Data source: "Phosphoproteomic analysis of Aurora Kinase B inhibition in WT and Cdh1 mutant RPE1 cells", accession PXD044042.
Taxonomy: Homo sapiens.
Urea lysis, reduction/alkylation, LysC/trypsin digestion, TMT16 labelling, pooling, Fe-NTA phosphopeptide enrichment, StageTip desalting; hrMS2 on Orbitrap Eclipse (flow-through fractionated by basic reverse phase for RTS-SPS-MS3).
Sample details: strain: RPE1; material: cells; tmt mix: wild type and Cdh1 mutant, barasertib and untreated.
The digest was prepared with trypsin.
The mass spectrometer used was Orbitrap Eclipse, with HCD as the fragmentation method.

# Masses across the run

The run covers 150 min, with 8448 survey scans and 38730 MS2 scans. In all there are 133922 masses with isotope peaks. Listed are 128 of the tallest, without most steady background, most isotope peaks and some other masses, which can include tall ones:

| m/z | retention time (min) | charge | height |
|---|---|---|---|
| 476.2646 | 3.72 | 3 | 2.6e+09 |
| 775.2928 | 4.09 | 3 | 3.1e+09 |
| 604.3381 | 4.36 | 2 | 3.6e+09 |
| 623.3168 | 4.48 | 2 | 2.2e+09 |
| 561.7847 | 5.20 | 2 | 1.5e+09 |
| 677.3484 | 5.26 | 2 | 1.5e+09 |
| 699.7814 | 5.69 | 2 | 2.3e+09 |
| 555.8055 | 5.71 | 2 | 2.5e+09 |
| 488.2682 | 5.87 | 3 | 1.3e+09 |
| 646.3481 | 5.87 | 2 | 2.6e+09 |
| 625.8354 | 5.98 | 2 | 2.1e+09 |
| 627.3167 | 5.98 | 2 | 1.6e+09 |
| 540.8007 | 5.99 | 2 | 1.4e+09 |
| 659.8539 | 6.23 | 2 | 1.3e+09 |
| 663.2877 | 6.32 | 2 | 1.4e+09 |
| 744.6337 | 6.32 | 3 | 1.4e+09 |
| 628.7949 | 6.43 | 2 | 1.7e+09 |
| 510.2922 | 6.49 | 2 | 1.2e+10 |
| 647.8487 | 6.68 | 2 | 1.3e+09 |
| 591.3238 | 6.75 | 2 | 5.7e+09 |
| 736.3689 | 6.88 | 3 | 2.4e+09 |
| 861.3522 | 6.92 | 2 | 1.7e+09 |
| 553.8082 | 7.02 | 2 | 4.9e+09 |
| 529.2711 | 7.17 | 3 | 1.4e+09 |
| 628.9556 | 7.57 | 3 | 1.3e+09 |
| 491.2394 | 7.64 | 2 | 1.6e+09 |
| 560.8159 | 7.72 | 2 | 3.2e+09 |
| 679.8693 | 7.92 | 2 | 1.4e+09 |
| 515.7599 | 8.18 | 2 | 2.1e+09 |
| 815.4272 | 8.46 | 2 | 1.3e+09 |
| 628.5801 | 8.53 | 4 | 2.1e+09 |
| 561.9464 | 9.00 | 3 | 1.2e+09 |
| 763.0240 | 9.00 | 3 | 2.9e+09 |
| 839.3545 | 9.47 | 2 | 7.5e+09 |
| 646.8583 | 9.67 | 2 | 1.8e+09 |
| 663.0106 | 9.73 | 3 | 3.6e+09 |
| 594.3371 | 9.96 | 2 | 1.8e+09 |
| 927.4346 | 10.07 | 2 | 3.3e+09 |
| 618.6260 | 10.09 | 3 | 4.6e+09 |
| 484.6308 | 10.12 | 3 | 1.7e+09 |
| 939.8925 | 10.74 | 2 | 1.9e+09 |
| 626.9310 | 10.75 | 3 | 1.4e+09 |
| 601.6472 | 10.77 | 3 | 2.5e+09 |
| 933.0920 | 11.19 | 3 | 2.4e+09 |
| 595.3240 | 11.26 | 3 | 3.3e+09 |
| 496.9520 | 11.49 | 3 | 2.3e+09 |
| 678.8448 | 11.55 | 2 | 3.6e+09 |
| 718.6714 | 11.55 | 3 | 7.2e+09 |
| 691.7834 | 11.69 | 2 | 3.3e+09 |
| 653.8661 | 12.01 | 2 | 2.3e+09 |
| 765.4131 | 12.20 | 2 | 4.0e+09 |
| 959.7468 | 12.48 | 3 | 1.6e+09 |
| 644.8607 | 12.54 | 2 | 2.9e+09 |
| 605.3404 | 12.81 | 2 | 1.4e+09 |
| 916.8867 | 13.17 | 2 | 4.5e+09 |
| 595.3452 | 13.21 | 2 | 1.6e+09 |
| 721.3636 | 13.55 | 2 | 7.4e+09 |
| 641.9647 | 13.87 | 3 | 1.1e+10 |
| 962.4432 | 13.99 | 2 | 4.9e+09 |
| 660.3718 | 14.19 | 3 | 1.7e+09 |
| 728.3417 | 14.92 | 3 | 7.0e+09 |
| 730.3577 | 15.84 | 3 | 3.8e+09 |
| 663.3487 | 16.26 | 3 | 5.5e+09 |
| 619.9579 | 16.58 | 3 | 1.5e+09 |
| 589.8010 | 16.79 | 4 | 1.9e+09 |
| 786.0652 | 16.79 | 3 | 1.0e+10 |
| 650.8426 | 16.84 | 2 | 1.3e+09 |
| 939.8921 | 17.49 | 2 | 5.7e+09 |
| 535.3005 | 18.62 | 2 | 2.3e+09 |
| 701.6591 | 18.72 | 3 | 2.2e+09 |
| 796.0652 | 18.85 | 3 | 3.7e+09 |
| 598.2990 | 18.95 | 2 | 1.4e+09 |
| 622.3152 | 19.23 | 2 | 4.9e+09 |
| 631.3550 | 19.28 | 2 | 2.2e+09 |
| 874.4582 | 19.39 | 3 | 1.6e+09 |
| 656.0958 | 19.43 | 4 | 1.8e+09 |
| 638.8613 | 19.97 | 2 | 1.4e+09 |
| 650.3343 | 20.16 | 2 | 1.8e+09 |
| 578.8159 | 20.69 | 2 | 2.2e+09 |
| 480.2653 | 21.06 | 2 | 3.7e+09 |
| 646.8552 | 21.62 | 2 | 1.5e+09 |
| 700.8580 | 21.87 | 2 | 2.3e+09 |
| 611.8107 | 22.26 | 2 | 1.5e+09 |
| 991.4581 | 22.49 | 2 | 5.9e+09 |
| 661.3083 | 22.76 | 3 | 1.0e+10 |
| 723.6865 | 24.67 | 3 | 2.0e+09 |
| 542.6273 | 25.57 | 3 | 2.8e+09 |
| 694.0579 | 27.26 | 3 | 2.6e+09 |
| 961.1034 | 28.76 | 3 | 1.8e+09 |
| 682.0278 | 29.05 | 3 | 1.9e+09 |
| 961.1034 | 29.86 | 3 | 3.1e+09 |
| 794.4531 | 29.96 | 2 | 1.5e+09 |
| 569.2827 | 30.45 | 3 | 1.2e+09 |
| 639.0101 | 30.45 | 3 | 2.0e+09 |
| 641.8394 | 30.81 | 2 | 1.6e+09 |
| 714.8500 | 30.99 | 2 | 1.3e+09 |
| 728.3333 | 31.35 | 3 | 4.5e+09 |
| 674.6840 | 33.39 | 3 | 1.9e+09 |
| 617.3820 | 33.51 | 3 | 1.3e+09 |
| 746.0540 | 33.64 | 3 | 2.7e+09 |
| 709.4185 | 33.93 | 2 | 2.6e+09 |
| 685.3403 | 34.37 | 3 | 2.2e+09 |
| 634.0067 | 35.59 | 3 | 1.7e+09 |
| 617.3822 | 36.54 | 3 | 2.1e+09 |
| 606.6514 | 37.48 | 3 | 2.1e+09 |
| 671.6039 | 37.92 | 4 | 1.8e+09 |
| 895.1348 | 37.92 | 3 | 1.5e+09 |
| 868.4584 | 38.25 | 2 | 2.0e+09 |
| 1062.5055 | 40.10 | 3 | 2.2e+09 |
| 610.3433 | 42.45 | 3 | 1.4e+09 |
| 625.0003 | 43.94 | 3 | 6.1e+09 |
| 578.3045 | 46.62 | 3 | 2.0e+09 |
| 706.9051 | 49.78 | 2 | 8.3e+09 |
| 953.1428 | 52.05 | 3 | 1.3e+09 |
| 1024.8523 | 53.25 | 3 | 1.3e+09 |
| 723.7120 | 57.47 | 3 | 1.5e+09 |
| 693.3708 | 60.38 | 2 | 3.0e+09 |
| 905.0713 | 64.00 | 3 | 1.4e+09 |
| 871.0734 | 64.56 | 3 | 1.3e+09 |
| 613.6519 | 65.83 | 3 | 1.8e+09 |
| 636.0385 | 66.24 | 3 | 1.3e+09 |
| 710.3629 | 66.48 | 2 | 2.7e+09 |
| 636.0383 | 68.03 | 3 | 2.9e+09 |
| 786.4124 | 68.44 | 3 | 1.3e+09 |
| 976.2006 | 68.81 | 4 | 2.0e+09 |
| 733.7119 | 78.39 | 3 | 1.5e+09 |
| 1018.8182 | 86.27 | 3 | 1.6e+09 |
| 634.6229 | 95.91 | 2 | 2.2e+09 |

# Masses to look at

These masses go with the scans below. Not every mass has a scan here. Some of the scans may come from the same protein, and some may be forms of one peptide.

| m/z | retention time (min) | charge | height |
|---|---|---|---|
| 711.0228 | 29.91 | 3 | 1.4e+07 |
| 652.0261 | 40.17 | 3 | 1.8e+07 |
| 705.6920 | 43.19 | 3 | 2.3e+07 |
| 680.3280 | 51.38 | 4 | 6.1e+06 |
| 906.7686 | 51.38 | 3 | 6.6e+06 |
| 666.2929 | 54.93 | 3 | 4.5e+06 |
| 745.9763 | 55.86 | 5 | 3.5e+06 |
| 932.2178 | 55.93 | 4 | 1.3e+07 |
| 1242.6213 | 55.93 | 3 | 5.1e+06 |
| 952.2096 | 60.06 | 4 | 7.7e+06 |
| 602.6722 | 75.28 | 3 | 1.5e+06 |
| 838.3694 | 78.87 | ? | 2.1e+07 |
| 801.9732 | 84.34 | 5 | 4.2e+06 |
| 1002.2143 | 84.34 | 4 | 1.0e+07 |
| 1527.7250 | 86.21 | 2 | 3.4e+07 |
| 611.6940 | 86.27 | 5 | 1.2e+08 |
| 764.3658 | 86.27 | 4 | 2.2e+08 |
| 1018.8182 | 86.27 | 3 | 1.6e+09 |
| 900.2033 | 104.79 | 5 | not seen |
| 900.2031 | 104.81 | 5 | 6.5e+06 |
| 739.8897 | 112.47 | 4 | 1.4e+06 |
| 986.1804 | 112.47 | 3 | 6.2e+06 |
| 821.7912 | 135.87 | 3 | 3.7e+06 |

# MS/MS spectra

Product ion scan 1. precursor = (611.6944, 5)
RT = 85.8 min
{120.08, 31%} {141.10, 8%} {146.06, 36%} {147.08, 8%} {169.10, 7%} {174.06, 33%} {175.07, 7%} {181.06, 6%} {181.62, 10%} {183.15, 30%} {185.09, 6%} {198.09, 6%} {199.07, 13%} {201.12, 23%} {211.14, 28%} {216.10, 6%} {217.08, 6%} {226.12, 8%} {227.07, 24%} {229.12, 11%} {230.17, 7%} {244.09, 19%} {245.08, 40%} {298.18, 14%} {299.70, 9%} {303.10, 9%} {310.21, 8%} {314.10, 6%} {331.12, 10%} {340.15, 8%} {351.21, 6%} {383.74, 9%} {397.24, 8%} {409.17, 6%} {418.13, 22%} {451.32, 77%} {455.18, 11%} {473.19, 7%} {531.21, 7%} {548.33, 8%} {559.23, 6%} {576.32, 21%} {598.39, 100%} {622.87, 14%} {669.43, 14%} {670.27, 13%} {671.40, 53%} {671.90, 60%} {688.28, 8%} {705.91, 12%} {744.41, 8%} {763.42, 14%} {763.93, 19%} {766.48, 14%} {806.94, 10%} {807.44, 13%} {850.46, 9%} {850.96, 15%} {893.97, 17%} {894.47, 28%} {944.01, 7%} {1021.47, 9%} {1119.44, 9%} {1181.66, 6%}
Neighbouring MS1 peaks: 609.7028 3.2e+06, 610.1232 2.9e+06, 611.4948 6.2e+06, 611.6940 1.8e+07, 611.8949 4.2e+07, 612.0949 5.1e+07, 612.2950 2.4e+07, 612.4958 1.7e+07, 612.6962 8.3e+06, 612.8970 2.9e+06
Peaks accounted for: y1 +K(+304.21) (451.32), y2 +F (598.39), y2++ (299.70), y3 +A (669.43), y4 +P (766.48), y4++ (383.74), y8++ (622.87), y9++ +P (671.40), b1 +(+42.01)-M (174.06), b2 +E (303.10), b3 +D (418.13), b4 +L (531.21), y10-H3PO4++ (705.91), y11-H3PO4++ (763.42), y12-H3PO4++ (806.94), y13-H3PO4++ (850.46), y14-H3PO4++ (893.97), a1 (146.06), int PA-CO (141.10), int SS-CO (147.08), int PA (169.10), int SS (175.07), int PL-CO (183.15), int SP (185.09), int QS-H2O (198.09), int DL-CO (201.12), int PL (211.14), int QS (216.10), int ED-CO (217.08), int PQ (226.12), int ED-H2O (227.07), int DL (229.12), int DQ (244.09), int ED (245.08), int SPL (298.18), int PLV (310.21), int DQS (331.12), int PPR (351.21), int SPLV (397.24), int EDLD (473.19), int PPRPQ (576.32), imm(F) (120.08), y9++ iso1 (671.90), y11-H3PO4++ iso1 (763.93), y12-H3PO4++ iso1 (807.44), y13-H3PO4++ iso1 (850.96), y14-H3PO4++ iso1 (894.47)
Suggested sequence: (+42.01)-MEDLDQSPLVSSSDS(+79.97)PPRPQPAFK(+304.21)
P(correct): 0.99
From: Reticulon-4 (RTN4, Q9NQC3)

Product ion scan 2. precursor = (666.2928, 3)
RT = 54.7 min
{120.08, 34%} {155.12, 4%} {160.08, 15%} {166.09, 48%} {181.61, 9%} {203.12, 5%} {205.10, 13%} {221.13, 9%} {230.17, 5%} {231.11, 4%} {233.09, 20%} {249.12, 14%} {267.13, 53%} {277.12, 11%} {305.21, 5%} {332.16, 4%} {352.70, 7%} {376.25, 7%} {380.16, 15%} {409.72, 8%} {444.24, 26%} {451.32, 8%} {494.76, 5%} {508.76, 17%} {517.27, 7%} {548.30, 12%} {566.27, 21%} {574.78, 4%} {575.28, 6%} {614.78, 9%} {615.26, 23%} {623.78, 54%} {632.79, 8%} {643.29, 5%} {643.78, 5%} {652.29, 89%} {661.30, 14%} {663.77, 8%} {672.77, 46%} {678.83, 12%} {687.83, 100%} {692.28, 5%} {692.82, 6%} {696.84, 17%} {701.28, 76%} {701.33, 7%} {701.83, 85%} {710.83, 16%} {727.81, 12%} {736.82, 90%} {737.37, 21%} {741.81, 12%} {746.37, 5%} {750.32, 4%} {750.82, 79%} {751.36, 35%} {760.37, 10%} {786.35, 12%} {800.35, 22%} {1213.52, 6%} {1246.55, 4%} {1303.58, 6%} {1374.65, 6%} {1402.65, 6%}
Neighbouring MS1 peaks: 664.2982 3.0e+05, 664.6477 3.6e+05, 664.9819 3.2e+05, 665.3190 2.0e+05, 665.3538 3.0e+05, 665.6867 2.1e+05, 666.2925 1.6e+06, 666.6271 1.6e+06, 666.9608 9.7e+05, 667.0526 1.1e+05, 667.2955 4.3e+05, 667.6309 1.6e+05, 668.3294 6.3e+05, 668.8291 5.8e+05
Peaks accounted for: y1 +F (166.09), y2 +T (267.13), b1 +(+304.21)-A (376.25), b3 +GD (548.30), b4++ +R (352.70), b5++ +N (409.72), b8++ +S(+79.97)ED (615.26), b9++ +D (672.77), b10++ +G (701.28), b11++ +V (750.82), b12++ +V (800.35), y2-H2O (249.12), y3-H2O (380.16), b6-H3PO4++ (444.24), b7-H3PO4++ (508.76), b8-H3PO4++ (566.27), b9-H3PO4++ (623.78), b9-H2O++ (663.77), b10-H3PO4 (1303.58), b10-H3PO4++ (652.29), b10-H2O++ (692.28), b11-H3PO4 (1402.65), b11-H3PO4++ (701.83), b11-H2O++ (741.81), b12-H3PO4++ (751.36), int VM-CO (203.12), int MT-CO (205.10), int VM (231.11), int MT (233.09), int VMT (332.16), imm(F) (120.08), tag ion (305.21)
Suggested sequence: (+304.21)-AGDRNS(+79.97)EDDGVVMTF
P(correct): 0.99
From: Protein AATF (AATF, Q9NY61)

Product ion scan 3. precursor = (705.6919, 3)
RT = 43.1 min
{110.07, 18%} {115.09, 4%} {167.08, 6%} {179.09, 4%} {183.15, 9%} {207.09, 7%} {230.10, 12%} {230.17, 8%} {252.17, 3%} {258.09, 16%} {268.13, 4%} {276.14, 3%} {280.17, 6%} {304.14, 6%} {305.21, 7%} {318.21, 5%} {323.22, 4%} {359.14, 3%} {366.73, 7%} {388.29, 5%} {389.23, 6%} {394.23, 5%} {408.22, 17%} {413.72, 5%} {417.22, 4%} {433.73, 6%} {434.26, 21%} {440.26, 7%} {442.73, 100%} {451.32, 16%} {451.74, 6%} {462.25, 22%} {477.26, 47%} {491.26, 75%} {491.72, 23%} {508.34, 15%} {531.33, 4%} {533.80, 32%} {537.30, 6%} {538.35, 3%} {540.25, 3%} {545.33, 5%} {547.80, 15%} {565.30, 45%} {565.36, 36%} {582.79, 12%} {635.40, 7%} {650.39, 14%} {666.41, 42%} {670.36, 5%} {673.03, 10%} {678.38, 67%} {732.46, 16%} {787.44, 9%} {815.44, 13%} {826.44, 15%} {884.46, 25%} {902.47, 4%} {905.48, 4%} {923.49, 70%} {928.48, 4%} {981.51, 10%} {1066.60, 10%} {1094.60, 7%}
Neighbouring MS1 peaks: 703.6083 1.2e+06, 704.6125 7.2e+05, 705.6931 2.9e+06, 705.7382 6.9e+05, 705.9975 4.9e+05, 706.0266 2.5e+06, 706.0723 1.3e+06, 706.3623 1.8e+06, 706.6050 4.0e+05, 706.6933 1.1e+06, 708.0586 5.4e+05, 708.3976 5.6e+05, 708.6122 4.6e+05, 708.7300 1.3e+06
Peaks accounted for: y1 +K(+304.21) (451.32), y2 +G (508.34), y3 +G (565.36), y4 +T (666.41), y5 +C(+57.02) (826.44), y5++ (413.72), y6 +P (923.49), y6++ (462.25), b1 +(+304.21)-E (434.26), b2 +M (565.30), b3 +L (678.38), b4 +H (815.44), b4++ (408.22), b5++ +S(+79.97) (491.72), b6++ +P (540.25), y6-H2O (905.48), y10-H3PO4++ (670.36), b5-H3PO4 (884.46), b5-H3PO4++ (442.73), b6-H3PO4 (981.51), b6-H3PO4++ (491.26), b7-H3PO4 (1094.60), b7-H3PO4++ (547.80), a2 (537.30), a3 (650.39), a4 (787.44), prec-H3PO4+++ (673.03), int PC(+57.02)-CO (230.10), int PC(+57.02) (258.09), int PC(+57.02)T (359.14), imm(H) (110.07), tag ion (305.21)
Suggested sequence: (+304.21)-EMLHS(+79.97)PLPC(+57.02)TGGK(+304.21)
P(correct): 0.99
From: NAD(+) hydrolase SARM1 (SARM1, Q6SZW1)

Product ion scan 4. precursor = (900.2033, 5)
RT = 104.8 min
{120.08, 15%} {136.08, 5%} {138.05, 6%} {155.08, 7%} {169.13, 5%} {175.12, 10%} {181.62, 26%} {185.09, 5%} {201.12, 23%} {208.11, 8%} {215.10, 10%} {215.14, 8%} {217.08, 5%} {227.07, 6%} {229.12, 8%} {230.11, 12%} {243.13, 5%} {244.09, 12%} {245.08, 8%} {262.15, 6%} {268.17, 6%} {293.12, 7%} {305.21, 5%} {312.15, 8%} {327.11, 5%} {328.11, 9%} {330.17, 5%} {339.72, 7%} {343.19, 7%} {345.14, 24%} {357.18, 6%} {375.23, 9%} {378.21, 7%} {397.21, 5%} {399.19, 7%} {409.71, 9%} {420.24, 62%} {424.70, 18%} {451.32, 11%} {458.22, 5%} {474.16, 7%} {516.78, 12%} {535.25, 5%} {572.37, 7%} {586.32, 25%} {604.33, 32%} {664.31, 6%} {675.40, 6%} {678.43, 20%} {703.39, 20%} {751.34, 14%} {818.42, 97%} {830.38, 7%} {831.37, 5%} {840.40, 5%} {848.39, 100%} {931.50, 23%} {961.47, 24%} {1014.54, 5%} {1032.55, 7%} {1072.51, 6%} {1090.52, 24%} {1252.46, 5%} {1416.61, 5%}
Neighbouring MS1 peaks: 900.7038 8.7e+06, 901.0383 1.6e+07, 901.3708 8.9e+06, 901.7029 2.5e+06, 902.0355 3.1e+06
Peaks accounted for: y1 +R (175.12), y2 +S (262.15), y3 +L (375.23), y5 +C(+57.02)E (664.31), y6 +S (751.34), y7 +P (848.39), y7++ (424.70), y8 +L (961.47), y9 +E (1090.52), b1 +(+304.21)-D (420.24), b3 +PS (604.33), b4 +V (703.39), b5 +D (818.42), b6 +I (931.50), b7 +T (1032.55), y7-H2O (830.38), y7-NH3 (831.37), y9-H2O (1072.51), b3-H2O (586.32), b7-H2O (1014.54), a4 (675.40), int PG (155.08), int PS (185.09), int LS (201.12), int VD (215.10), int IT (215.14), int ES (217.08), int DE-H2O (227.07), int DI (229.12), int TQ (230.11), int LE (243.13), int QD (244.09), int DE (245.08), int PGL (268.17), int DIT-H2O (312.15), int DIT (330.17), int ITQ (343.19), int TQD (345.14), int QDL (357.18), int PGLE (397.21), int PSVD (399.19), int DITQ (458.22), int PSC(+57.02)E (474.16), imm(F) (120.08), tag ion (305.21)
Suggested sequence: (+304.21)-DPSVDITQDLVDESEEERFDDM(+15.99)SS(+79.97)PGLELPSC(+57.02)ELSR
P(correct): 0.50
Other contenders: (+304.21)-DPSVDITQDLVDESEEERFDDM(+15.99)S(+79.97)SPGLELPSC(+57.02)ELSR, 0.20; (+304.21)-DPSVDITQDLVDES(+79.97)EEERFDDM(+15.99)SSPGLELPSC(+57.02)ELSR, 0.15
The fragments leave the site open.
From: Serine/threonine-protein phosphatase 4 regulatory subunit 3A (PPP4R3A, Q6IN85)

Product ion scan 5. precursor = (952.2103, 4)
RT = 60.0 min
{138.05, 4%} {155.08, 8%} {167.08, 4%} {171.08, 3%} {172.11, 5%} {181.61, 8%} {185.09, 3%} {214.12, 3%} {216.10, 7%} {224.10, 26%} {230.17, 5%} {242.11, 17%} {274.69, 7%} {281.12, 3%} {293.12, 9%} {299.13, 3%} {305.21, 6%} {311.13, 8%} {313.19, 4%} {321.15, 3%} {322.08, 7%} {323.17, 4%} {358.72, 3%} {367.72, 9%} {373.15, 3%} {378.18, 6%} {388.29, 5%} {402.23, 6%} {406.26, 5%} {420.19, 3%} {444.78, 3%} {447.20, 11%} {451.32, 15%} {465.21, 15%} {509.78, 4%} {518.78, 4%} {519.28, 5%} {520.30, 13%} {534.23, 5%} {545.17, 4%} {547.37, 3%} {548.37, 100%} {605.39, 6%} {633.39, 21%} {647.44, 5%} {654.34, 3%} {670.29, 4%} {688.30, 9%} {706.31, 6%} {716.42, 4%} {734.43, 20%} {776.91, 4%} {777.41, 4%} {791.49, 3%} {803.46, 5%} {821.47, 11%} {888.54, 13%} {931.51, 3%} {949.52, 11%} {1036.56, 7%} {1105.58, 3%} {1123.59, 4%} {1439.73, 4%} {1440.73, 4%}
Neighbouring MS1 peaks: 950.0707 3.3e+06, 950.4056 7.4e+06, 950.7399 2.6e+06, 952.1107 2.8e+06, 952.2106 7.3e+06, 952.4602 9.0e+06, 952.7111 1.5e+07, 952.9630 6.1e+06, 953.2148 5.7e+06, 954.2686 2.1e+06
Peaks accounted for: y1 +K(+304.21) (451.32), y2 +P (548.37), y2++ (274.69), y3 +V (647.44), y5 +GS (791.49), y6 +P (888.54), y6++ (444.78), b1 +(+304.21)-T (406.26), b2 +N (520.30), b3 +L (633.39), b4 +T (734.43), b5 +S (821.47), b6 +Q (949.52), b7 +S (1036.56), b8 +S (1123.59), b11 +TTN (1439.73), b4-H2O (716.42), b5-H2O (803.46), b6-H2O (931.51), b8-H2O (1105.58), a3 (605.39), int PG (155.08), int SP-H2O (167.08), int SP (185.09), int SQ (216.10), int PGS-H2O (224.10), int PGS (242.11), int GSPG (299.13), int PGS(+79.97) (322.08), tag ion (305.21), b11 iso1 (1440.73)
Suggested sequence: (+304.21)-TNLTSQSSTTNLPGS(+79.97)PGS(+79.97)PGSPGSPGSPGSVPK(+304.21)
P(correct): 0.10
Other contenders: (+304.21)-TNLTSQSSTTNLPGS(+79.97)PGSPGS(+79.97)PGSPGSPGSVPK(+304.21), 0.10; (+304.21)-TNLTSQSSTTNLPGSPGS(+79.97)PGS(+79.97)PGSPGSPGSVPK(+304.21), 0.10; (+304.21)-TNLTSQSSTTNLPGS(+79.97)PGSPGSPGS(+79.97)PGSPGSVPK(+304.21), 0.10
The fragments leave the site open.
From: Serine/threonine-protein phosphatase 4 regulatory subunit 3A (PPP4R3A, Q6IN85), if the peptide is right

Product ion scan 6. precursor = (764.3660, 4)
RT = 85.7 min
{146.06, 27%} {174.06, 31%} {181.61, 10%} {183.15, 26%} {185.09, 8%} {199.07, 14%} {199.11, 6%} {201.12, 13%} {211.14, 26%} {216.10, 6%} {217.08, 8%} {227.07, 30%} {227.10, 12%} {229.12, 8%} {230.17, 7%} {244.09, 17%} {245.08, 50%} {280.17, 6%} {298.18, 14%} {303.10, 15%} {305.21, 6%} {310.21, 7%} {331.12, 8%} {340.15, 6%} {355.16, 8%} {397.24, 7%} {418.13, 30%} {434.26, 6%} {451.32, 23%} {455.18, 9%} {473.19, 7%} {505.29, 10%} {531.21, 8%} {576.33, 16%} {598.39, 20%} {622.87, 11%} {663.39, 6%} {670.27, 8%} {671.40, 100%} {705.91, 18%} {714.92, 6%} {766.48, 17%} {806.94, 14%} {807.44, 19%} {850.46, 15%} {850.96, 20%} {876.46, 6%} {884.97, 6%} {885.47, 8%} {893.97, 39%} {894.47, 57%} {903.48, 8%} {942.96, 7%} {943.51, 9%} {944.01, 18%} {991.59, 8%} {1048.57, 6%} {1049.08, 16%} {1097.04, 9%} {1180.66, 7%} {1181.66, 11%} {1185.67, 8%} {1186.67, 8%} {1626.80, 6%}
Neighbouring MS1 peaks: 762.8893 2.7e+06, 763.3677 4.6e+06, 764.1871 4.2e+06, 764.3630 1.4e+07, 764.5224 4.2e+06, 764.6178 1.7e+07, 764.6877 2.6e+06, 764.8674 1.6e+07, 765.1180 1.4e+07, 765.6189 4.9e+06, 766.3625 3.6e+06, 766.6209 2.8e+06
The same neutral mass as scan 1, at another charge and at about the same time. Shared peaks include scan 1's b2, b3, b4, y1, y2, y4, y8++ and y9++.
Peaks accounted for: y1 +K(+304.21) (451.32), y2 +F (598.39), y4 +PA (766.48), y6 +PQ (991.59), y8++ +PR (622.87), y9++ +P (671.40), y14++ (942.96), b1 +(+42.01)-M (174.06), b2 +E (303.10), b3 +D (418.13), b4 +L (531.21), y10-H3PO4++ (705.91), y12-H3PO4++ (806.94), y13-H3PO4++ (850.46), y14-H3PO4++ (893.97), y15-H3PO4++ (943.51), y17-H3PO4++ (1048.57), a1 (146.06), int PL-CO (183.15), int SP (185.09), int DL-CO (201.12), int PL (211.14), int QS (216.10), int ED-CO (217.08), int ED-H2O (227.07), int DL (229.12), int DQ (244.09), int ED (245.08), int SPL-H2O (280.17), int SPL (298.18), int PLV (310.21), int DQS (331.12), int SPLV (397.24), int EDLD (473.19), tag ion (305.21), y12-H3PO4++ iso1 (807.44), y13-H3PO4++ iso1 (850.96), y14-H3PO4++ iso1 (894.47), y15-H3PO4++ iso1 (944.01)
Suggested sequence: (+42.01)-MEDLDQSPLVSSSDS(+79.97)PPRPQPAFK(+304.21)
P(correct): 0.70
Other contenders: (+42.01)-MEDLDQSPLVSSS(+79.97)DSPPRPQPAFK(+304.21), 0.25
The fragments leave the site open.
From: Reticulon-4 (RTN4, Q9NQC3)

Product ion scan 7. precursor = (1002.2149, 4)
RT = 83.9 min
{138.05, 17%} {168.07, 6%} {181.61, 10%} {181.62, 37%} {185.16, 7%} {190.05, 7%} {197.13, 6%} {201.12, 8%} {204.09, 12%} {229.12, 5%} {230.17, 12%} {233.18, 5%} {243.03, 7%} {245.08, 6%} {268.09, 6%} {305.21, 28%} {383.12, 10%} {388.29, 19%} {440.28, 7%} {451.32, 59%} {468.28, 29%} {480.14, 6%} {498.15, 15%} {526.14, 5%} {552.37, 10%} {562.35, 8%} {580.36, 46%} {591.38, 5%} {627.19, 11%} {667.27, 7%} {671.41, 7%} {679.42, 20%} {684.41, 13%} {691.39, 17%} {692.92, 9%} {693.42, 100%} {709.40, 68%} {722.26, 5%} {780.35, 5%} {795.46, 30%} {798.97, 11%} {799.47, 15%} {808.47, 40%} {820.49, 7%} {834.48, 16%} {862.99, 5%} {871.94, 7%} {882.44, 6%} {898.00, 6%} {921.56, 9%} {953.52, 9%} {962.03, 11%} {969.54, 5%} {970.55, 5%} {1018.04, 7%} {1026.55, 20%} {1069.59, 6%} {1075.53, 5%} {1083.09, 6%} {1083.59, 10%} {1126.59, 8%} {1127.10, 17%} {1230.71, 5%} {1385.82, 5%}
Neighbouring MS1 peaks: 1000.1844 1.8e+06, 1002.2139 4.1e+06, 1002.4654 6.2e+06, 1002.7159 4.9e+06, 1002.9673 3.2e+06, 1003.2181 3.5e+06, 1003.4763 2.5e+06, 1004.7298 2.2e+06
Peaks accounted for: y1 +K(+304.21) (451.32), y2 +E (580.36), y3 +E (709.40), y4 +V (808.47), y5 +L (921.56), b1 +(+304.21)-Y (468.28), b4 +LVD (795.46), b6 +GT (953.52), b7 +K(+304.21) (1385.82), b7++ (693.42), b9++ +PN (798.97), b10++ +A (834.48), b11++ +G (862.99), b14++ +S(+79.97)EE (1075.53), y2-H2O (562.35), y3-H2O (691.39), b7-H2O++ (684.41), b13-H3PO4++ (962.03), b14-H3PO4++ (1026.55), b15-H3PO4++ (1083.09), a1 (440.28), int VE-CO (201.12), int VE (229.12), int ED (245.08), int GTK(+304.21) (591.38), tag ion (305.21), b9++ iso1 (799.47), b15-H3PO4++ iso1 (1083.59)
Suggested sequence: (+304.21)-YLVDGTK(+304.21)PNAGS(+79.97)EEIS(+79.97)S(+79.97)EDDELVEEK(+304.21)
P(correct): 0.95
From: Protein AATF (AATF, Q9NY61)

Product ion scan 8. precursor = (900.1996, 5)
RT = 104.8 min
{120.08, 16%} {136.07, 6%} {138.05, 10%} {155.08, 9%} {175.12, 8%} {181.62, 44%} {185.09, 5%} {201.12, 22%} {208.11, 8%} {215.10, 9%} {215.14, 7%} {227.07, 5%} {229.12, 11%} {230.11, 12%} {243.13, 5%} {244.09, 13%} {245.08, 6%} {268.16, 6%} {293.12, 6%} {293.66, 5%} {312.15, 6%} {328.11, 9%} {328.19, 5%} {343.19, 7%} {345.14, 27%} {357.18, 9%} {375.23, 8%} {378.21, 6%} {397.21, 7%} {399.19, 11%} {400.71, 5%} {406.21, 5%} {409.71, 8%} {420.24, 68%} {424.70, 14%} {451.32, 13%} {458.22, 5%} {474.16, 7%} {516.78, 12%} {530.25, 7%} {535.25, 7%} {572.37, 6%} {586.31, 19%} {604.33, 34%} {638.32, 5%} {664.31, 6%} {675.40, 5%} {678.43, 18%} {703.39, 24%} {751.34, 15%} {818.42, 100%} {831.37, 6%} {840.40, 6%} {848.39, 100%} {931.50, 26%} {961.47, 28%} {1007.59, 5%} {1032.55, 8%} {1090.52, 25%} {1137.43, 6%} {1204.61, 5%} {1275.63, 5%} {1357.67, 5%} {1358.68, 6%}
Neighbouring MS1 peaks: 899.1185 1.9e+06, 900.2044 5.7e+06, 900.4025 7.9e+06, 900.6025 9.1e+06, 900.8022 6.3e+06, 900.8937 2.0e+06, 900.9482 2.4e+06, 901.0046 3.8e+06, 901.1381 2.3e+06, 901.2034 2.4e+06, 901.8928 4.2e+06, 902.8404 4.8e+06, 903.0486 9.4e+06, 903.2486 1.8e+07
Peaks accounted for: y1 +R (175.12), y3 +LS (375.23), y5 +C(+57.02)E (664.31), y6 +S (751.34), y7 +P (848.39), y7++ (424.70), y8 +L (961.47), y9 +E (1090.52), y12 +PGL (1357.67), b1 +(+304.21)-D (420.24), b3 +PS (604.33), b4 +V (703.39), b5 +D (818.42), b6 +I (931.50), b7 +T (1032.55), b9 +QD (1275.63), y7-NH3 (831.37), b3-H2O (586.31), a4 (675.40), int PG (155.08), int PS (185.09), int LS (201.12), int VD (215.10), int IT (215.14), int DE-H2O (227.07), int DI (229.12), int TQ (230.11), int LE (243.13), int QD (244.09), int DE (245.08), int PGL (268.16), int VDI (328.19), int ITQ (343.19), int TQD (345.14), int QDL (357.18), int PGLE (397.21), int PSVD (399.19), int DITQ (458.22), int PSC(+57.02)E (474.16), imm(F) (120.08), y12 iso1 (1358.68)
Suggested sequence: (+304.21)-DPSVDITQDLVDESEEERFDDM(+15.99)SS(+79.97)PGLELPSC(+57.02)ELSR
P(correct): 0.55
Other contenders: (+304.21)-DPSVDITQDLVDESEEERFDDM(+15.99)S(+79.97)SPGLELPSC(+57.02)ELSR, 0.20; (+304.21)-DPSVDITQDLVDES(+79.97)EEERFDDM(+15.99)SSPGLELPSC(+57.02)ELSR, 0.15
The fragments leave the site open.
From: Serine/threonine-protein phosphatase 4 regulatory subunit 3A (PPP4R3A, Q6IN85)

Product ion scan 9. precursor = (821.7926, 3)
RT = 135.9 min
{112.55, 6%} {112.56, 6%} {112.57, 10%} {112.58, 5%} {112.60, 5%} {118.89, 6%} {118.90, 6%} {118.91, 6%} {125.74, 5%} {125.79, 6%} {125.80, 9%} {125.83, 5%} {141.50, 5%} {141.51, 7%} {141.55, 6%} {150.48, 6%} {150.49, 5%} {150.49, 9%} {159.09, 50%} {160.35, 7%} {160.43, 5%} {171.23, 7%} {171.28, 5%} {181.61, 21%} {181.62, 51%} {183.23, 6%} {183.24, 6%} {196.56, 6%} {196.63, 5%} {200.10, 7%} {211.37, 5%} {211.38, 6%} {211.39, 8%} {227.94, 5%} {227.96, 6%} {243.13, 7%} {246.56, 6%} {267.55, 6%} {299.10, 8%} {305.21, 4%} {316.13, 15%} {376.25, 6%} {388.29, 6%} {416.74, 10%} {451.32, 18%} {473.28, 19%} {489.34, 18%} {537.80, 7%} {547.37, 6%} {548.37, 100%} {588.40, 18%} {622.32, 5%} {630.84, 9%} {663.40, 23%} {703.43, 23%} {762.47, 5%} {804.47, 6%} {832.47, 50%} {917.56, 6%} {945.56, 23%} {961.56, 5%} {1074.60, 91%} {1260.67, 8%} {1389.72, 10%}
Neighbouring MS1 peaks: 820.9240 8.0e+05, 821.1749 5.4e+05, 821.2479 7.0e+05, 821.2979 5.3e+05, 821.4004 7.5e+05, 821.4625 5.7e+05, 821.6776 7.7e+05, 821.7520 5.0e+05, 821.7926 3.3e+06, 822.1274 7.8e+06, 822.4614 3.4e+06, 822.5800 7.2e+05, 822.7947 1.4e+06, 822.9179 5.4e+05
Peaks accounted for: y1 +K(+304.21) (451.32), y2 +P (548.37), y3 +D (663.40), y4 +V (762.47), y6 +AQ (961.56), b1 +(+304.21)-A (376.25), b2 +L (489.34), b3 +V (588.40), b4 +D (703.43), b5 +E (832.47), b6 +L (945.56), b7 +E (1074.60), b8 +W (1260.67), b9 +E (1389.72), a6 (917.56), int AQ (200.10), int EL (243.13), int EW (316.13), imm(W) (159.09), tag ion (305.21)
Suggested sequence: (+304.21)-ALVDELEWEIAQVDPK(+304.21)
P(correct): 0.99
From: Protein canopy homolog 2 (CNPY2, Q9Y2B0)

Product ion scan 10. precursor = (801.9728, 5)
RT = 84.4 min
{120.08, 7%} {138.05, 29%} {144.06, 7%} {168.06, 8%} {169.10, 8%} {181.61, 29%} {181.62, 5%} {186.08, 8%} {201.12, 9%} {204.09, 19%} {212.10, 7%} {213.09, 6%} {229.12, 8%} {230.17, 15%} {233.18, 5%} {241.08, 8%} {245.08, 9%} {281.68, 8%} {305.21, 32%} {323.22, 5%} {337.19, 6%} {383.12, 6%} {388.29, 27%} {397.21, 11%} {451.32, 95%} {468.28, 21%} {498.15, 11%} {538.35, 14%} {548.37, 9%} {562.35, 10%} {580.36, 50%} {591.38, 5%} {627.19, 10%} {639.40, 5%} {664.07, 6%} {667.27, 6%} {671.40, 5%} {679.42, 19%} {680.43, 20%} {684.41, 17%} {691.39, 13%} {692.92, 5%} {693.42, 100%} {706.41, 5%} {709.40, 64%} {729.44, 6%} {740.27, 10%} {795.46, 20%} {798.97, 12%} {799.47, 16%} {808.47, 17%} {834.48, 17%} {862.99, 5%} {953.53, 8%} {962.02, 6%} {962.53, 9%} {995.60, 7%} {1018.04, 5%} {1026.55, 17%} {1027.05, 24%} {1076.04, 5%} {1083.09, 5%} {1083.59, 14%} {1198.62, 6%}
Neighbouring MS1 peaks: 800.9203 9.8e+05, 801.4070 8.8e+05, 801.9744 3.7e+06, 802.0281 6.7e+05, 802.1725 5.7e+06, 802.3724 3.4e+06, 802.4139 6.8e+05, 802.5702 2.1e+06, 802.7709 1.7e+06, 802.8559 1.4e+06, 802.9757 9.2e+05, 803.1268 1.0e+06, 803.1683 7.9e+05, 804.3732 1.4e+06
Same neutral mass as scan 7, at another charge and at about the same time. Shared peaks include scan 7's b7++, b9++, b10++, b11++, y1, y2, y3 and y4.
Peaks accounted for: y1 +K(+304.21) (451.32), y2 +E (580.36), y3 +E (709.40), y4 +V (808.47), b1 +(+304.21)-Y (468.28), b3 +LV (680.43), b4 +D (795.46), b6 +GT (953.53), b7++ +K(+304.21) (693.42), b9++ +PN (798.97), b10++ +A (834.48), b11++ +G (862.99), y2-H2O (562.35), y2-H2O++ (281.68), y3-H2O (691.39), b7-H2O++ (684.41), b13-H3PO4++ (962.02), b14-H3PO4++ (1026.55), b15-H3PO4++ (1083.09), int VE-CO (201.12), int PN (212.10), int VE (229.12), int ED (245.08), int GTK(+304.21) (591.38), int DGTK(+304.21) (706.41), tag ion (305.21), b9++ iso1 (799.47), b13-H3PO4++ iso1 (962.53), b14-H3PO4++ iso1 (1027.05)
Suggested sequence: (+304.21)-YLVDGTK(+304.21)PNAGS(+79.97)EEIS(+79.97)S(+79.97)EDDELVEEK(+304.21)
P(correct): 0.95
From: Protein AATF (AATF, Q9NY61)

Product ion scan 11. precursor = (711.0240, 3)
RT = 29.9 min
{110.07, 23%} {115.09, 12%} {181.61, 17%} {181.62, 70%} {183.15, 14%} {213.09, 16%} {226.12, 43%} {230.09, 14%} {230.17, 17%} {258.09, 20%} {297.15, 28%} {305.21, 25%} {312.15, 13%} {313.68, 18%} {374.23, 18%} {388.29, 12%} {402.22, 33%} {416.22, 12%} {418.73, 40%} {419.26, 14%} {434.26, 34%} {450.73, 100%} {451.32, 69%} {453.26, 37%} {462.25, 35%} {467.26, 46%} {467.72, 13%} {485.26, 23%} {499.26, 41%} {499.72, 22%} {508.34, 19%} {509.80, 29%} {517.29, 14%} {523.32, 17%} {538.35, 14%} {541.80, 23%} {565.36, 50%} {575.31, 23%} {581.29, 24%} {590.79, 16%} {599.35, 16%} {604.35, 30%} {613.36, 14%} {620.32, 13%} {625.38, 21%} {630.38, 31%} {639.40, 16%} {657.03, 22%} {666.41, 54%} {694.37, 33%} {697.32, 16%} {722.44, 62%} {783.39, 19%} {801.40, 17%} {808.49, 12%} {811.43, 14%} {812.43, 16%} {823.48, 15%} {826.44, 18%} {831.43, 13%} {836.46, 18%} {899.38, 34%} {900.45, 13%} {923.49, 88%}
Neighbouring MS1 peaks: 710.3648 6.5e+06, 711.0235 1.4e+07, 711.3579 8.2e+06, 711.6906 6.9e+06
Against scan 3, the neutral mass is about 16.00 Da heavier. The peaks in common include scan 3's b1, y1, y2, y3, y4, y5, y6 and y6++. Moved by the same mass, divided by the ion's charge: scan 3's b2 to 581.29, b3 to 694.37, b4 to 831.43, b4++ to 416.22, b5++ to 499.72.
Peaks accounted for: y1 +K(+304.21) (451.32), y2 +G (508.34), y3 +G (565.36), y4 +T (666.41), y5 +C(+57.02) (826.44), y6 +P (923.49), y6++ (462.25), b1 +(+304.21)-E (434.26), b2 +M(+15.99) (581.29), b3 +L (694.37), b4 +H (831.43), b4++ (416.22), b5++ +S(+79.97) (499.72), b2-CH4SO (517.29), b3-CH4SO (630.38), b5-H3PO4 (900.45), b5-H3PO4++ (450.73), b6-H3PO4++ (499.26), imm(H) (110.07), tag ion (305.21)
Suggested sequence: (+304.21)-EM(+15.99)LHS(+79.97)PLPC(+57.02)TGGK(+304.21)
P(correct): 0.99
From: NAD(+) hydrolase SARM1 (SARM1, Q6SZW1)

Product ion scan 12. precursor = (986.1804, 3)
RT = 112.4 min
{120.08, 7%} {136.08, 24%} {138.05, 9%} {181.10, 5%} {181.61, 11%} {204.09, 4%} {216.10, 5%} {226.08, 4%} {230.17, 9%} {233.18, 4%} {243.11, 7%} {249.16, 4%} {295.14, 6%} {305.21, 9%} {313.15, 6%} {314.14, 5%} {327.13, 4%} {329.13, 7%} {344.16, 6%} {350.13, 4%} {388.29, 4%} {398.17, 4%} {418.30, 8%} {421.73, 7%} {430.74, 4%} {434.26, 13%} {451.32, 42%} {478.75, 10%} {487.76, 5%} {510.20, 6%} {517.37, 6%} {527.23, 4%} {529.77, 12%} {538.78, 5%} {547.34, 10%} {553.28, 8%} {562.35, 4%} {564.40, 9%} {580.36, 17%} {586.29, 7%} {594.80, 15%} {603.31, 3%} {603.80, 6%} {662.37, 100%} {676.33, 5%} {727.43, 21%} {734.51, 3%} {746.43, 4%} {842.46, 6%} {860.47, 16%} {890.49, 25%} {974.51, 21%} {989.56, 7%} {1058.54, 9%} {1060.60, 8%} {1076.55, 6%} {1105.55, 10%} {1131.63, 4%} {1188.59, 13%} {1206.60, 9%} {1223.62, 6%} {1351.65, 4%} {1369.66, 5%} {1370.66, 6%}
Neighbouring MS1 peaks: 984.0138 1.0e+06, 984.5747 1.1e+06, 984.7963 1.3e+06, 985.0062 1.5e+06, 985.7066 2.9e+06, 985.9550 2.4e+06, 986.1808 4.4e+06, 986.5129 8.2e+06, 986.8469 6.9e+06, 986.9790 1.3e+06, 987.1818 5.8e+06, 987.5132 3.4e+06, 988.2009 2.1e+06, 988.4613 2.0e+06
Peaks accounted for: y1 +K(+304.21) (451.32), y2 +E (580.36), y3 +F (727.43), y4 +Y (890.49), y5 +V (989.56), y6 +A (1060.60), y7 +A (1131.63), b1 +(+304.21)-E (434.26), b2 +L (547.34), b3 +D (662.37), b5 +PT (860.47), b6 +N (974.51), b7 +M (1105.55), b8 +T (1206.60), b9 +Y (1369.66), y2-H2O (562.35), b5-H2O (842.46), b8-H2O (1188.59), b9-H2O (1351.65), int TN (216.10), int NQ (243.11), int PTN-H2O (295.14), int PTN (313.15), int NQA (314.14), int TNQ (344.16), int NMTY (510.20), imm(F) (120.08), imm(Y) (136.08), tag ion (305.21), b9 iso1 (1370.66)
Suggested sequence: (+304.21)-ELDPTNMTYITNQAAVYFEK(+304.21)
P(correct): 0.99
From: Stress-induced-phosphoprotein 1 (STIP1, P31948)

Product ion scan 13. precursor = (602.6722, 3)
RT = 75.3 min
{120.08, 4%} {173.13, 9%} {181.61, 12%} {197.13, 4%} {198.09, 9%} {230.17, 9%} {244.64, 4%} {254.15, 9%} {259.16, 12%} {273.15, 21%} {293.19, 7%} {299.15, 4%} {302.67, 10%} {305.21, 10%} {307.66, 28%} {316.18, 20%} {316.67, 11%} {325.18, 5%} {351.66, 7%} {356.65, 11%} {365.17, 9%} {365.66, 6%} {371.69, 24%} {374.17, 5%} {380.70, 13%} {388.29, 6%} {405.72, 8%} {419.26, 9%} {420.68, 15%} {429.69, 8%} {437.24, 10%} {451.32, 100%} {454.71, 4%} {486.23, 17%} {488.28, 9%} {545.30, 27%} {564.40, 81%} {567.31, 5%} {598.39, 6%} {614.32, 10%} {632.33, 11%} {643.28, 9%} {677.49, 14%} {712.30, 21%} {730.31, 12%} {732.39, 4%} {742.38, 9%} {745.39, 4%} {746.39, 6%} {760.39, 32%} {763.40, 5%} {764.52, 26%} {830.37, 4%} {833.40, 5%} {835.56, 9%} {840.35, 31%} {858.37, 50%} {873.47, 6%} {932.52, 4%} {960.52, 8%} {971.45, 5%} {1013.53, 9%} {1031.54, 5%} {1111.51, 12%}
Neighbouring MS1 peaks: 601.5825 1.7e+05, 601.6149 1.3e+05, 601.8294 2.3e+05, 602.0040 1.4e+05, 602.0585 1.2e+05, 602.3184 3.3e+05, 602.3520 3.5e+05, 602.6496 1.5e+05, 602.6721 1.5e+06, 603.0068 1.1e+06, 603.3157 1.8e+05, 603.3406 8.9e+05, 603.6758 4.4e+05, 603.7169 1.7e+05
Peaks accounted for: y1 +K(+304.21) (451.32), y2 +L (564.40), y3 +L (677.49), y4 +S (764.52), y5 +A (835.56), b1 +(+304.21)-N (419.26), b3 +S(+79.97)G (643.28), b4 +S (730.31), b5 +Q (858.37), b6 +L (971.45), b2-H3PO4 (488.28), b3-H3PO4 (545.30), b4-H3PO4 (632.33), b4-H2O (712.30), b5-H3PO4 (760.39), b5-H2O (840.35), b6-H3PO4 (873.47), b8-H3PO4 (1031.54), b8-H2O (1111.51), a5 (830.37), tag ion (305.21)
Suggested sequence: (+304.21)-NS(+79.97)GSQLASLLK(+304.21)
P(correct): 0.99
From: NAD(+) hydrolase SARM1 (SARM1, Q6SZW1)

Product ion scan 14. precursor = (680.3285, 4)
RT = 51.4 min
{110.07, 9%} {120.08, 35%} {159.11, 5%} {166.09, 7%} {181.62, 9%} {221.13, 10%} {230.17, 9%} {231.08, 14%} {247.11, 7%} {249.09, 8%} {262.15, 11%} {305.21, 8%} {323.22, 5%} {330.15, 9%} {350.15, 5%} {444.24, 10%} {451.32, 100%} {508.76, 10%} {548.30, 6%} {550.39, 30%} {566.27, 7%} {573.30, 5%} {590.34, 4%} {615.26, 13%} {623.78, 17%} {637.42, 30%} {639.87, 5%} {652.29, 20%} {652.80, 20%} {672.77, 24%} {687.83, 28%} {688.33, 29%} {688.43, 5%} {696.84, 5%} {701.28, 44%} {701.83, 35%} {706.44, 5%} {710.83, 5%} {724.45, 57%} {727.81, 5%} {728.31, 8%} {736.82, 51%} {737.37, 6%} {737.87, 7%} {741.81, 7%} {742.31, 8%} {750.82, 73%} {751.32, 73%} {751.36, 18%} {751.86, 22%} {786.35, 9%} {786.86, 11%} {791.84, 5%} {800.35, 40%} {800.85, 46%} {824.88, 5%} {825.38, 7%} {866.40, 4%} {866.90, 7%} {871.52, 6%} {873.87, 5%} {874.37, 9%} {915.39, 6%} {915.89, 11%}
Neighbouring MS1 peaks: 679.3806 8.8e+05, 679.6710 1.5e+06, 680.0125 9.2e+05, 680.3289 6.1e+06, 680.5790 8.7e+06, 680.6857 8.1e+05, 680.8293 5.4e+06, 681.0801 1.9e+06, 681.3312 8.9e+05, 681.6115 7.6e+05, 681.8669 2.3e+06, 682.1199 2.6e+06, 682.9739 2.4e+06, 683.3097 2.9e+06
Compared with scan 2, the neutral mass is about 721.43 Da heavier. Shared peaks include scan 2's b3, b8++, b9++, b10++, b11++ and b12++.
Peaks accounted for: y1 +K(+304.21) (451.32), y2 +V (550.39), y3 +S (637.42), y4 +S (724.45), y5 +F (871.52), b3 +(+304.21)-AGD (548.30), b8++ (615.26), b9++ +D (672.77), b10++ +G (701.28), b11++ +V (750.82), b12++ +V (800.35), b13++ +M(+15.99) (873.87), y4-H2O (706.44), b6-H3PO4++ (444.24), b7-H3PO4++ (508.76), b8-H3PO4++ (566.27), b9-H3PO4++ (623.78), b10-H3PO4++ (652.29), b11-H3PO4++ (701.83), b11-H2O++ (741.81), b11-NH3++ (742.31), b12-H3PO4++ (751.36), b12-NH3++ (791.84), b13-H3PO4++ (824.88), b14-H2O++ (915.39), int M(+15.99)T-H2O (231.08), int VM(+15.99) (247.11), int M(+15.99)T (249.09), imm(F) (120.08), tag ion (305.21), b10-H3PO4++ iso1 (652.80), b11++ iso1 (751.32), b12-H3PO4++ iso1 (751.86), b12++ iso1 (800.85), b13-H3PO4++ iso1 (825.38), b13++ iso1 (874.37), b14-H2O++ iso1 (915.89)
Suggested sequence: (+304.21)-AGDRNS(+79.97)EDDGVVM(+15.99)TFSSVK(+304.21)
P(correct): 0.99
From: Protein AATF (AATF, Q9NY61)

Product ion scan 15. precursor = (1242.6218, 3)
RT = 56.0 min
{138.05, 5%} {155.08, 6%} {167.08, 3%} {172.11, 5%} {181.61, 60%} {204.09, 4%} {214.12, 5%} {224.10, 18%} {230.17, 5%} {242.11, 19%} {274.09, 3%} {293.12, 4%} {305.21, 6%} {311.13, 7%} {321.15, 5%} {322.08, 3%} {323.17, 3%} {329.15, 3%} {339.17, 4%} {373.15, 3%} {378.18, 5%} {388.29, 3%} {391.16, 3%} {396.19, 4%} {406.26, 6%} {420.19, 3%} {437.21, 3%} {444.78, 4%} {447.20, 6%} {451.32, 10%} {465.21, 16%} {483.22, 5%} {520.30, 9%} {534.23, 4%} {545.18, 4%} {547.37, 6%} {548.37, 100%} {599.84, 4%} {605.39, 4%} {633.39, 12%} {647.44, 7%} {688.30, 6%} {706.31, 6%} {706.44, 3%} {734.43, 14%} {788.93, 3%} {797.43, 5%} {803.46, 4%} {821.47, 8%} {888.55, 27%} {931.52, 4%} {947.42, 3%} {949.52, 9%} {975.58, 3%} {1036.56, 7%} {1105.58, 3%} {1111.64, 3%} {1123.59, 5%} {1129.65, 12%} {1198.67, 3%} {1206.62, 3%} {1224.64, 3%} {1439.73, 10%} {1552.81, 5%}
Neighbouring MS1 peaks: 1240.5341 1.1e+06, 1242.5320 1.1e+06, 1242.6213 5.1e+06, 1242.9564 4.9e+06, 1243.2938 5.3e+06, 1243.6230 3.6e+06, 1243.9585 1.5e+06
Peaks accounted for: y1 +K(+304.21) (451.32), y2 +P (548.37), y3 +V (647.44), y6 +PGS (888.55), y6++ (444.78), y7 +S (975.58), y9 +PG (1129.65), b1 +(+304.21)-T (406.26), b2 +N (520.30), b3 +L (633.39), b4 +T (734.43), b5 +S (821.47), b6 +Q (949.52), b7 +S (1036.56), b8 +S (1123.59), b9 +T (1224.64), b11 +TN (1439.73), b12 +L (1552.81), y9-H2O (1111.64), y10-H3PO4 (1198.67), y10-H3PO4++ (599.84), y15-H3PO4++ (797.43), b5-H2O (803.46), b6-H2O (931.52), b8-H2O (1105.58), b9-H2O (1206.62), a3 (605.39), a4 (706.44), int PG (155.08), int PGS-H2O (224.10), int PGS (242.11), int PGS(+79.97) (322.08), int SPGS (329.15), int PGSP (339.17), int PGSPG (396.19), int PGSPGS (483.22), tag ion (305.21)
Suggested sequence: (+304.21)-TNLTSQSSTTNLPGSPGSPGSPGS(+79.97)PGSPGSVPK(+304.21)
P(correct): 0.85
Other contenders: (+304.21)-TNLTSQSSTTNLPGSPGSPGS(+79.97)PGSPGSPGSVPK(+304.21), 0.10
The fragments leave the site open.
From: Serine/threonine-protein phosphatase 4 regulatory subunit 3A (PPP4R3A, Q6IN85)

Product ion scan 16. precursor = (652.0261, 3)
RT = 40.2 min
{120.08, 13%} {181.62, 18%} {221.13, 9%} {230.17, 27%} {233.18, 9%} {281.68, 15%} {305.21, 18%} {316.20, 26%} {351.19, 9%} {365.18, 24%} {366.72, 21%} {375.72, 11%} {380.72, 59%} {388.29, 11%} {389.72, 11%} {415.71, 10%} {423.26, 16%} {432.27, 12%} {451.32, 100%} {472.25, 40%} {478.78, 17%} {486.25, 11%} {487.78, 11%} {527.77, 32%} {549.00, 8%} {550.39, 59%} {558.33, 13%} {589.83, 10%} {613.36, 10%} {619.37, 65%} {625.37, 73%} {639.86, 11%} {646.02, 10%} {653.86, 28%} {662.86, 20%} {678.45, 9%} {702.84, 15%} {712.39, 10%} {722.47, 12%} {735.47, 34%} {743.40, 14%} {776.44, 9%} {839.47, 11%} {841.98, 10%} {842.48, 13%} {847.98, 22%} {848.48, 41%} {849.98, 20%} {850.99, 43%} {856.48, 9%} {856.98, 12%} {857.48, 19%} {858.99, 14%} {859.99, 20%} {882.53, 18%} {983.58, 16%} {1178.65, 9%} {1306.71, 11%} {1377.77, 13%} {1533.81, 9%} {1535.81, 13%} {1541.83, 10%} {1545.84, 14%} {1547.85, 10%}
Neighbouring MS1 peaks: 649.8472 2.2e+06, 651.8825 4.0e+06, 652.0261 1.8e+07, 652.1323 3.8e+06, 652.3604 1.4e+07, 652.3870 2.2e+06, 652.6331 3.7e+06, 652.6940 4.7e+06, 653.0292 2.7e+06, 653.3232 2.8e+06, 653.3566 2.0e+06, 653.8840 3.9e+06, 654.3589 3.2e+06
Peaks accounted for: y1 +K(+304.21) (451.32), y2 +V (550.39), y3 +Q (678.45), y4 +G (735.47), y5 +F (882.53), y6 +T (983.58), y8++ +EI (613.36), b2++ +(+304.21)-TR (281.68), b3++ +S(+79.97) (365.18), b5++ +EI (486.25), b9++ (702.84), b3-H3PO4++ (316.20), b4-H3PO4++ (380.72), b6-H3PO4++ (487.78), b6-H2O++ (527.77), b8-H3PO4 (1178.65), b8-H3PO4++ (589.83), b9-H3PO4 (1306.71), b9-H3PO4++ (653.86), prec-H3PO4+++ (619.37), prec-H2O+++ (646.02), imm(F) (120.08), tag ion (305.21)
Suggested sequence: (+304.21)-TRS(+79.97)EITFGQVK(+304.21)
P(correct): 0.95
From: Mitogen-activated protein kinase kinase kinase kinase 3 (MAP4K3, Q8IVH8)

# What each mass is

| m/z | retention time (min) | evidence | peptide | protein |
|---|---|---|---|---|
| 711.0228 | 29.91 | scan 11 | (+304.21)-EM(+15.99)LHS(+79.97)PLPC(+57.02)TGGK(+304.21) | SARM1 |
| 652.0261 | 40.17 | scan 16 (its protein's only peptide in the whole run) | (+304.21)-TRS(+79.97)EITFGQVK(+304.21) | MAP4K3 (rests on one peptide) |
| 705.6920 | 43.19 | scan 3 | (+304.21)-EMLHS(+79.97)PLPC(+57.02)TGGK(+304.21) | SARM1 |
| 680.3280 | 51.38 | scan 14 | (+304.21)-AGDRNS(+79.97)EDDGVVM(+15.99)TFSSVK(+304.21) | AATF |
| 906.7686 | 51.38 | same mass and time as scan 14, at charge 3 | (+304.21)-AGDRNS(+79.97)EDDGVVM(+15.99)TFSSVK(+304.21) | AATF |
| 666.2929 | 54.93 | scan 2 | (+304.21)-AGDRNS(+79.97)EDDGVVMTF | AATF |
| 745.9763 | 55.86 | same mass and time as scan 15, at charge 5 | (+304.21)-TNLTSQSSTTNLPGSPGSPGSPGS(+79.97)PGSPGSVPK(+304.21) (site uncertain) | PPP4R3A |
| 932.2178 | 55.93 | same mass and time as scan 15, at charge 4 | (+304.21)-TNLTSQSSTTNLPGSPGSPGSPGS(+79.97)PGSPGSVPK(+304.21) (site uncertain) | PPP4R3A |
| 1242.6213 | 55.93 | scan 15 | (+304.21)-TNLTSQSSTTNLPGSPGSPGSPGS(+79.97)PGSPGSVPK(+304.21) (site uncertain) | PPP4R3A |
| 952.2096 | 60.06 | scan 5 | (+304.21)-TNLTSQSSTTNLPGS(+79.97)PGS(+79.97)PGSPGSPGSPGSVPK(+304.21) (only a guess) | PPP4R3A, if the peptide is right |
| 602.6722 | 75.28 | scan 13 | (+304.21)-NS(+79.97)GSQLASLLK(+304.21) | SARM1 |
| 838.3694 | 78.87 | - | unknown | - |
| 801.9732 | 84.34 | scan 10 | (+304.21)-YLVDGTK(+304.21)PNAGS(+79.97)EEIS(+79.97)S(+79.97)EDDELVEEK(+304.21) | AATF |
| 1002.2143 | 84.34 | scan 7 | (+304.21)-YLVDGTK(+304.21)PNAGS(+79.97)EEIS(+79.97)S(+79.97)EDDELVEEK(+304.21) | AATF |
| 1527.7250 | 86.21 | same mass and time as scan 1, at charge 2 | (+42.01)-MEDLDQSPLVSSSDS(+79.97)PPRPQPAFK(+304.21) | RTN4 |
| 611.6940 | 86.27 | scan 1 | (+42.01)-MEDLDQSPLVSSSDS(+79.97)PPRPQPAFK(+304.21) | RTN4 |
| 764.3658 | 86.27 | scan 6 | (+42.01)-MEDLDQSPLVSSSDS(+79.97)PPRPQPAFK(+304.21) (site uncertain) | RTN4 |
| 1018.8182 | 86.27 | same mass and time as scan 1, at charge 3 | (+42.01)-MEDLDQSPLVSSSDS(+79.97)PPRPQPAFK(+304.21) | RTN4 |
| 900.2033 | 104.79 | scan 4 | (+304.21)-DPSVDITQDLVDESEEERFDDM(+15.99)SS(+79.97)PGLELPSC(+57.02)ELSR (site uncertain) | PPP4R3A |
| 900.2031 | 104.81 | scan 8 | (+304.21)-DPSVDITQDLVDESEEERFDDM(+15.99)SS(+79.97)PGLELPSC(+57.02)ELSR (site uncertain) | PPP4R3A |
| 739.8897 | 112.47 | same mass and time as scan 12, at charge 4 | (+304.21)-ELDPTNMTYITNQAAVYFEK(+304.21) | STIP1 |
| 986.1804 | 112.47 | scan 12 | (+304.21)-ELDPTNMTYITNQAAVYFEK(+304.21) | STIP1 |
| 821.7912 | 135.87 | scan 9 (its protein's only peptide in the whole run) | (+304.21)-ALVDELEWEIAQVDPK(+304.21) | CNPY2 (rests on one peptide) |

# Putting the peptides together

- Scans 2, 7, 10 and 14: 3 peptides of Protein AATF (AATF, Q9NY61). These scans cover residues 198-216 and 305-330 of its 560 residues.
- Scans 3, 11 and 13: 2 peptides of NAD(+) hydrolase SARM1 (SARM1, Q6SZW1). These scans cover residues 544-556 and 571-581 of its 724 residues.
- Scans 4, 8 and 15: 2 peptides of Serine/threonine-protein phosphatase 4 regulatory subunit 3A (PPP4R3A, Q6IN85). These scans cover residues 104-139 and 754-786 of its 833 residues. Scan 5 may belong here too.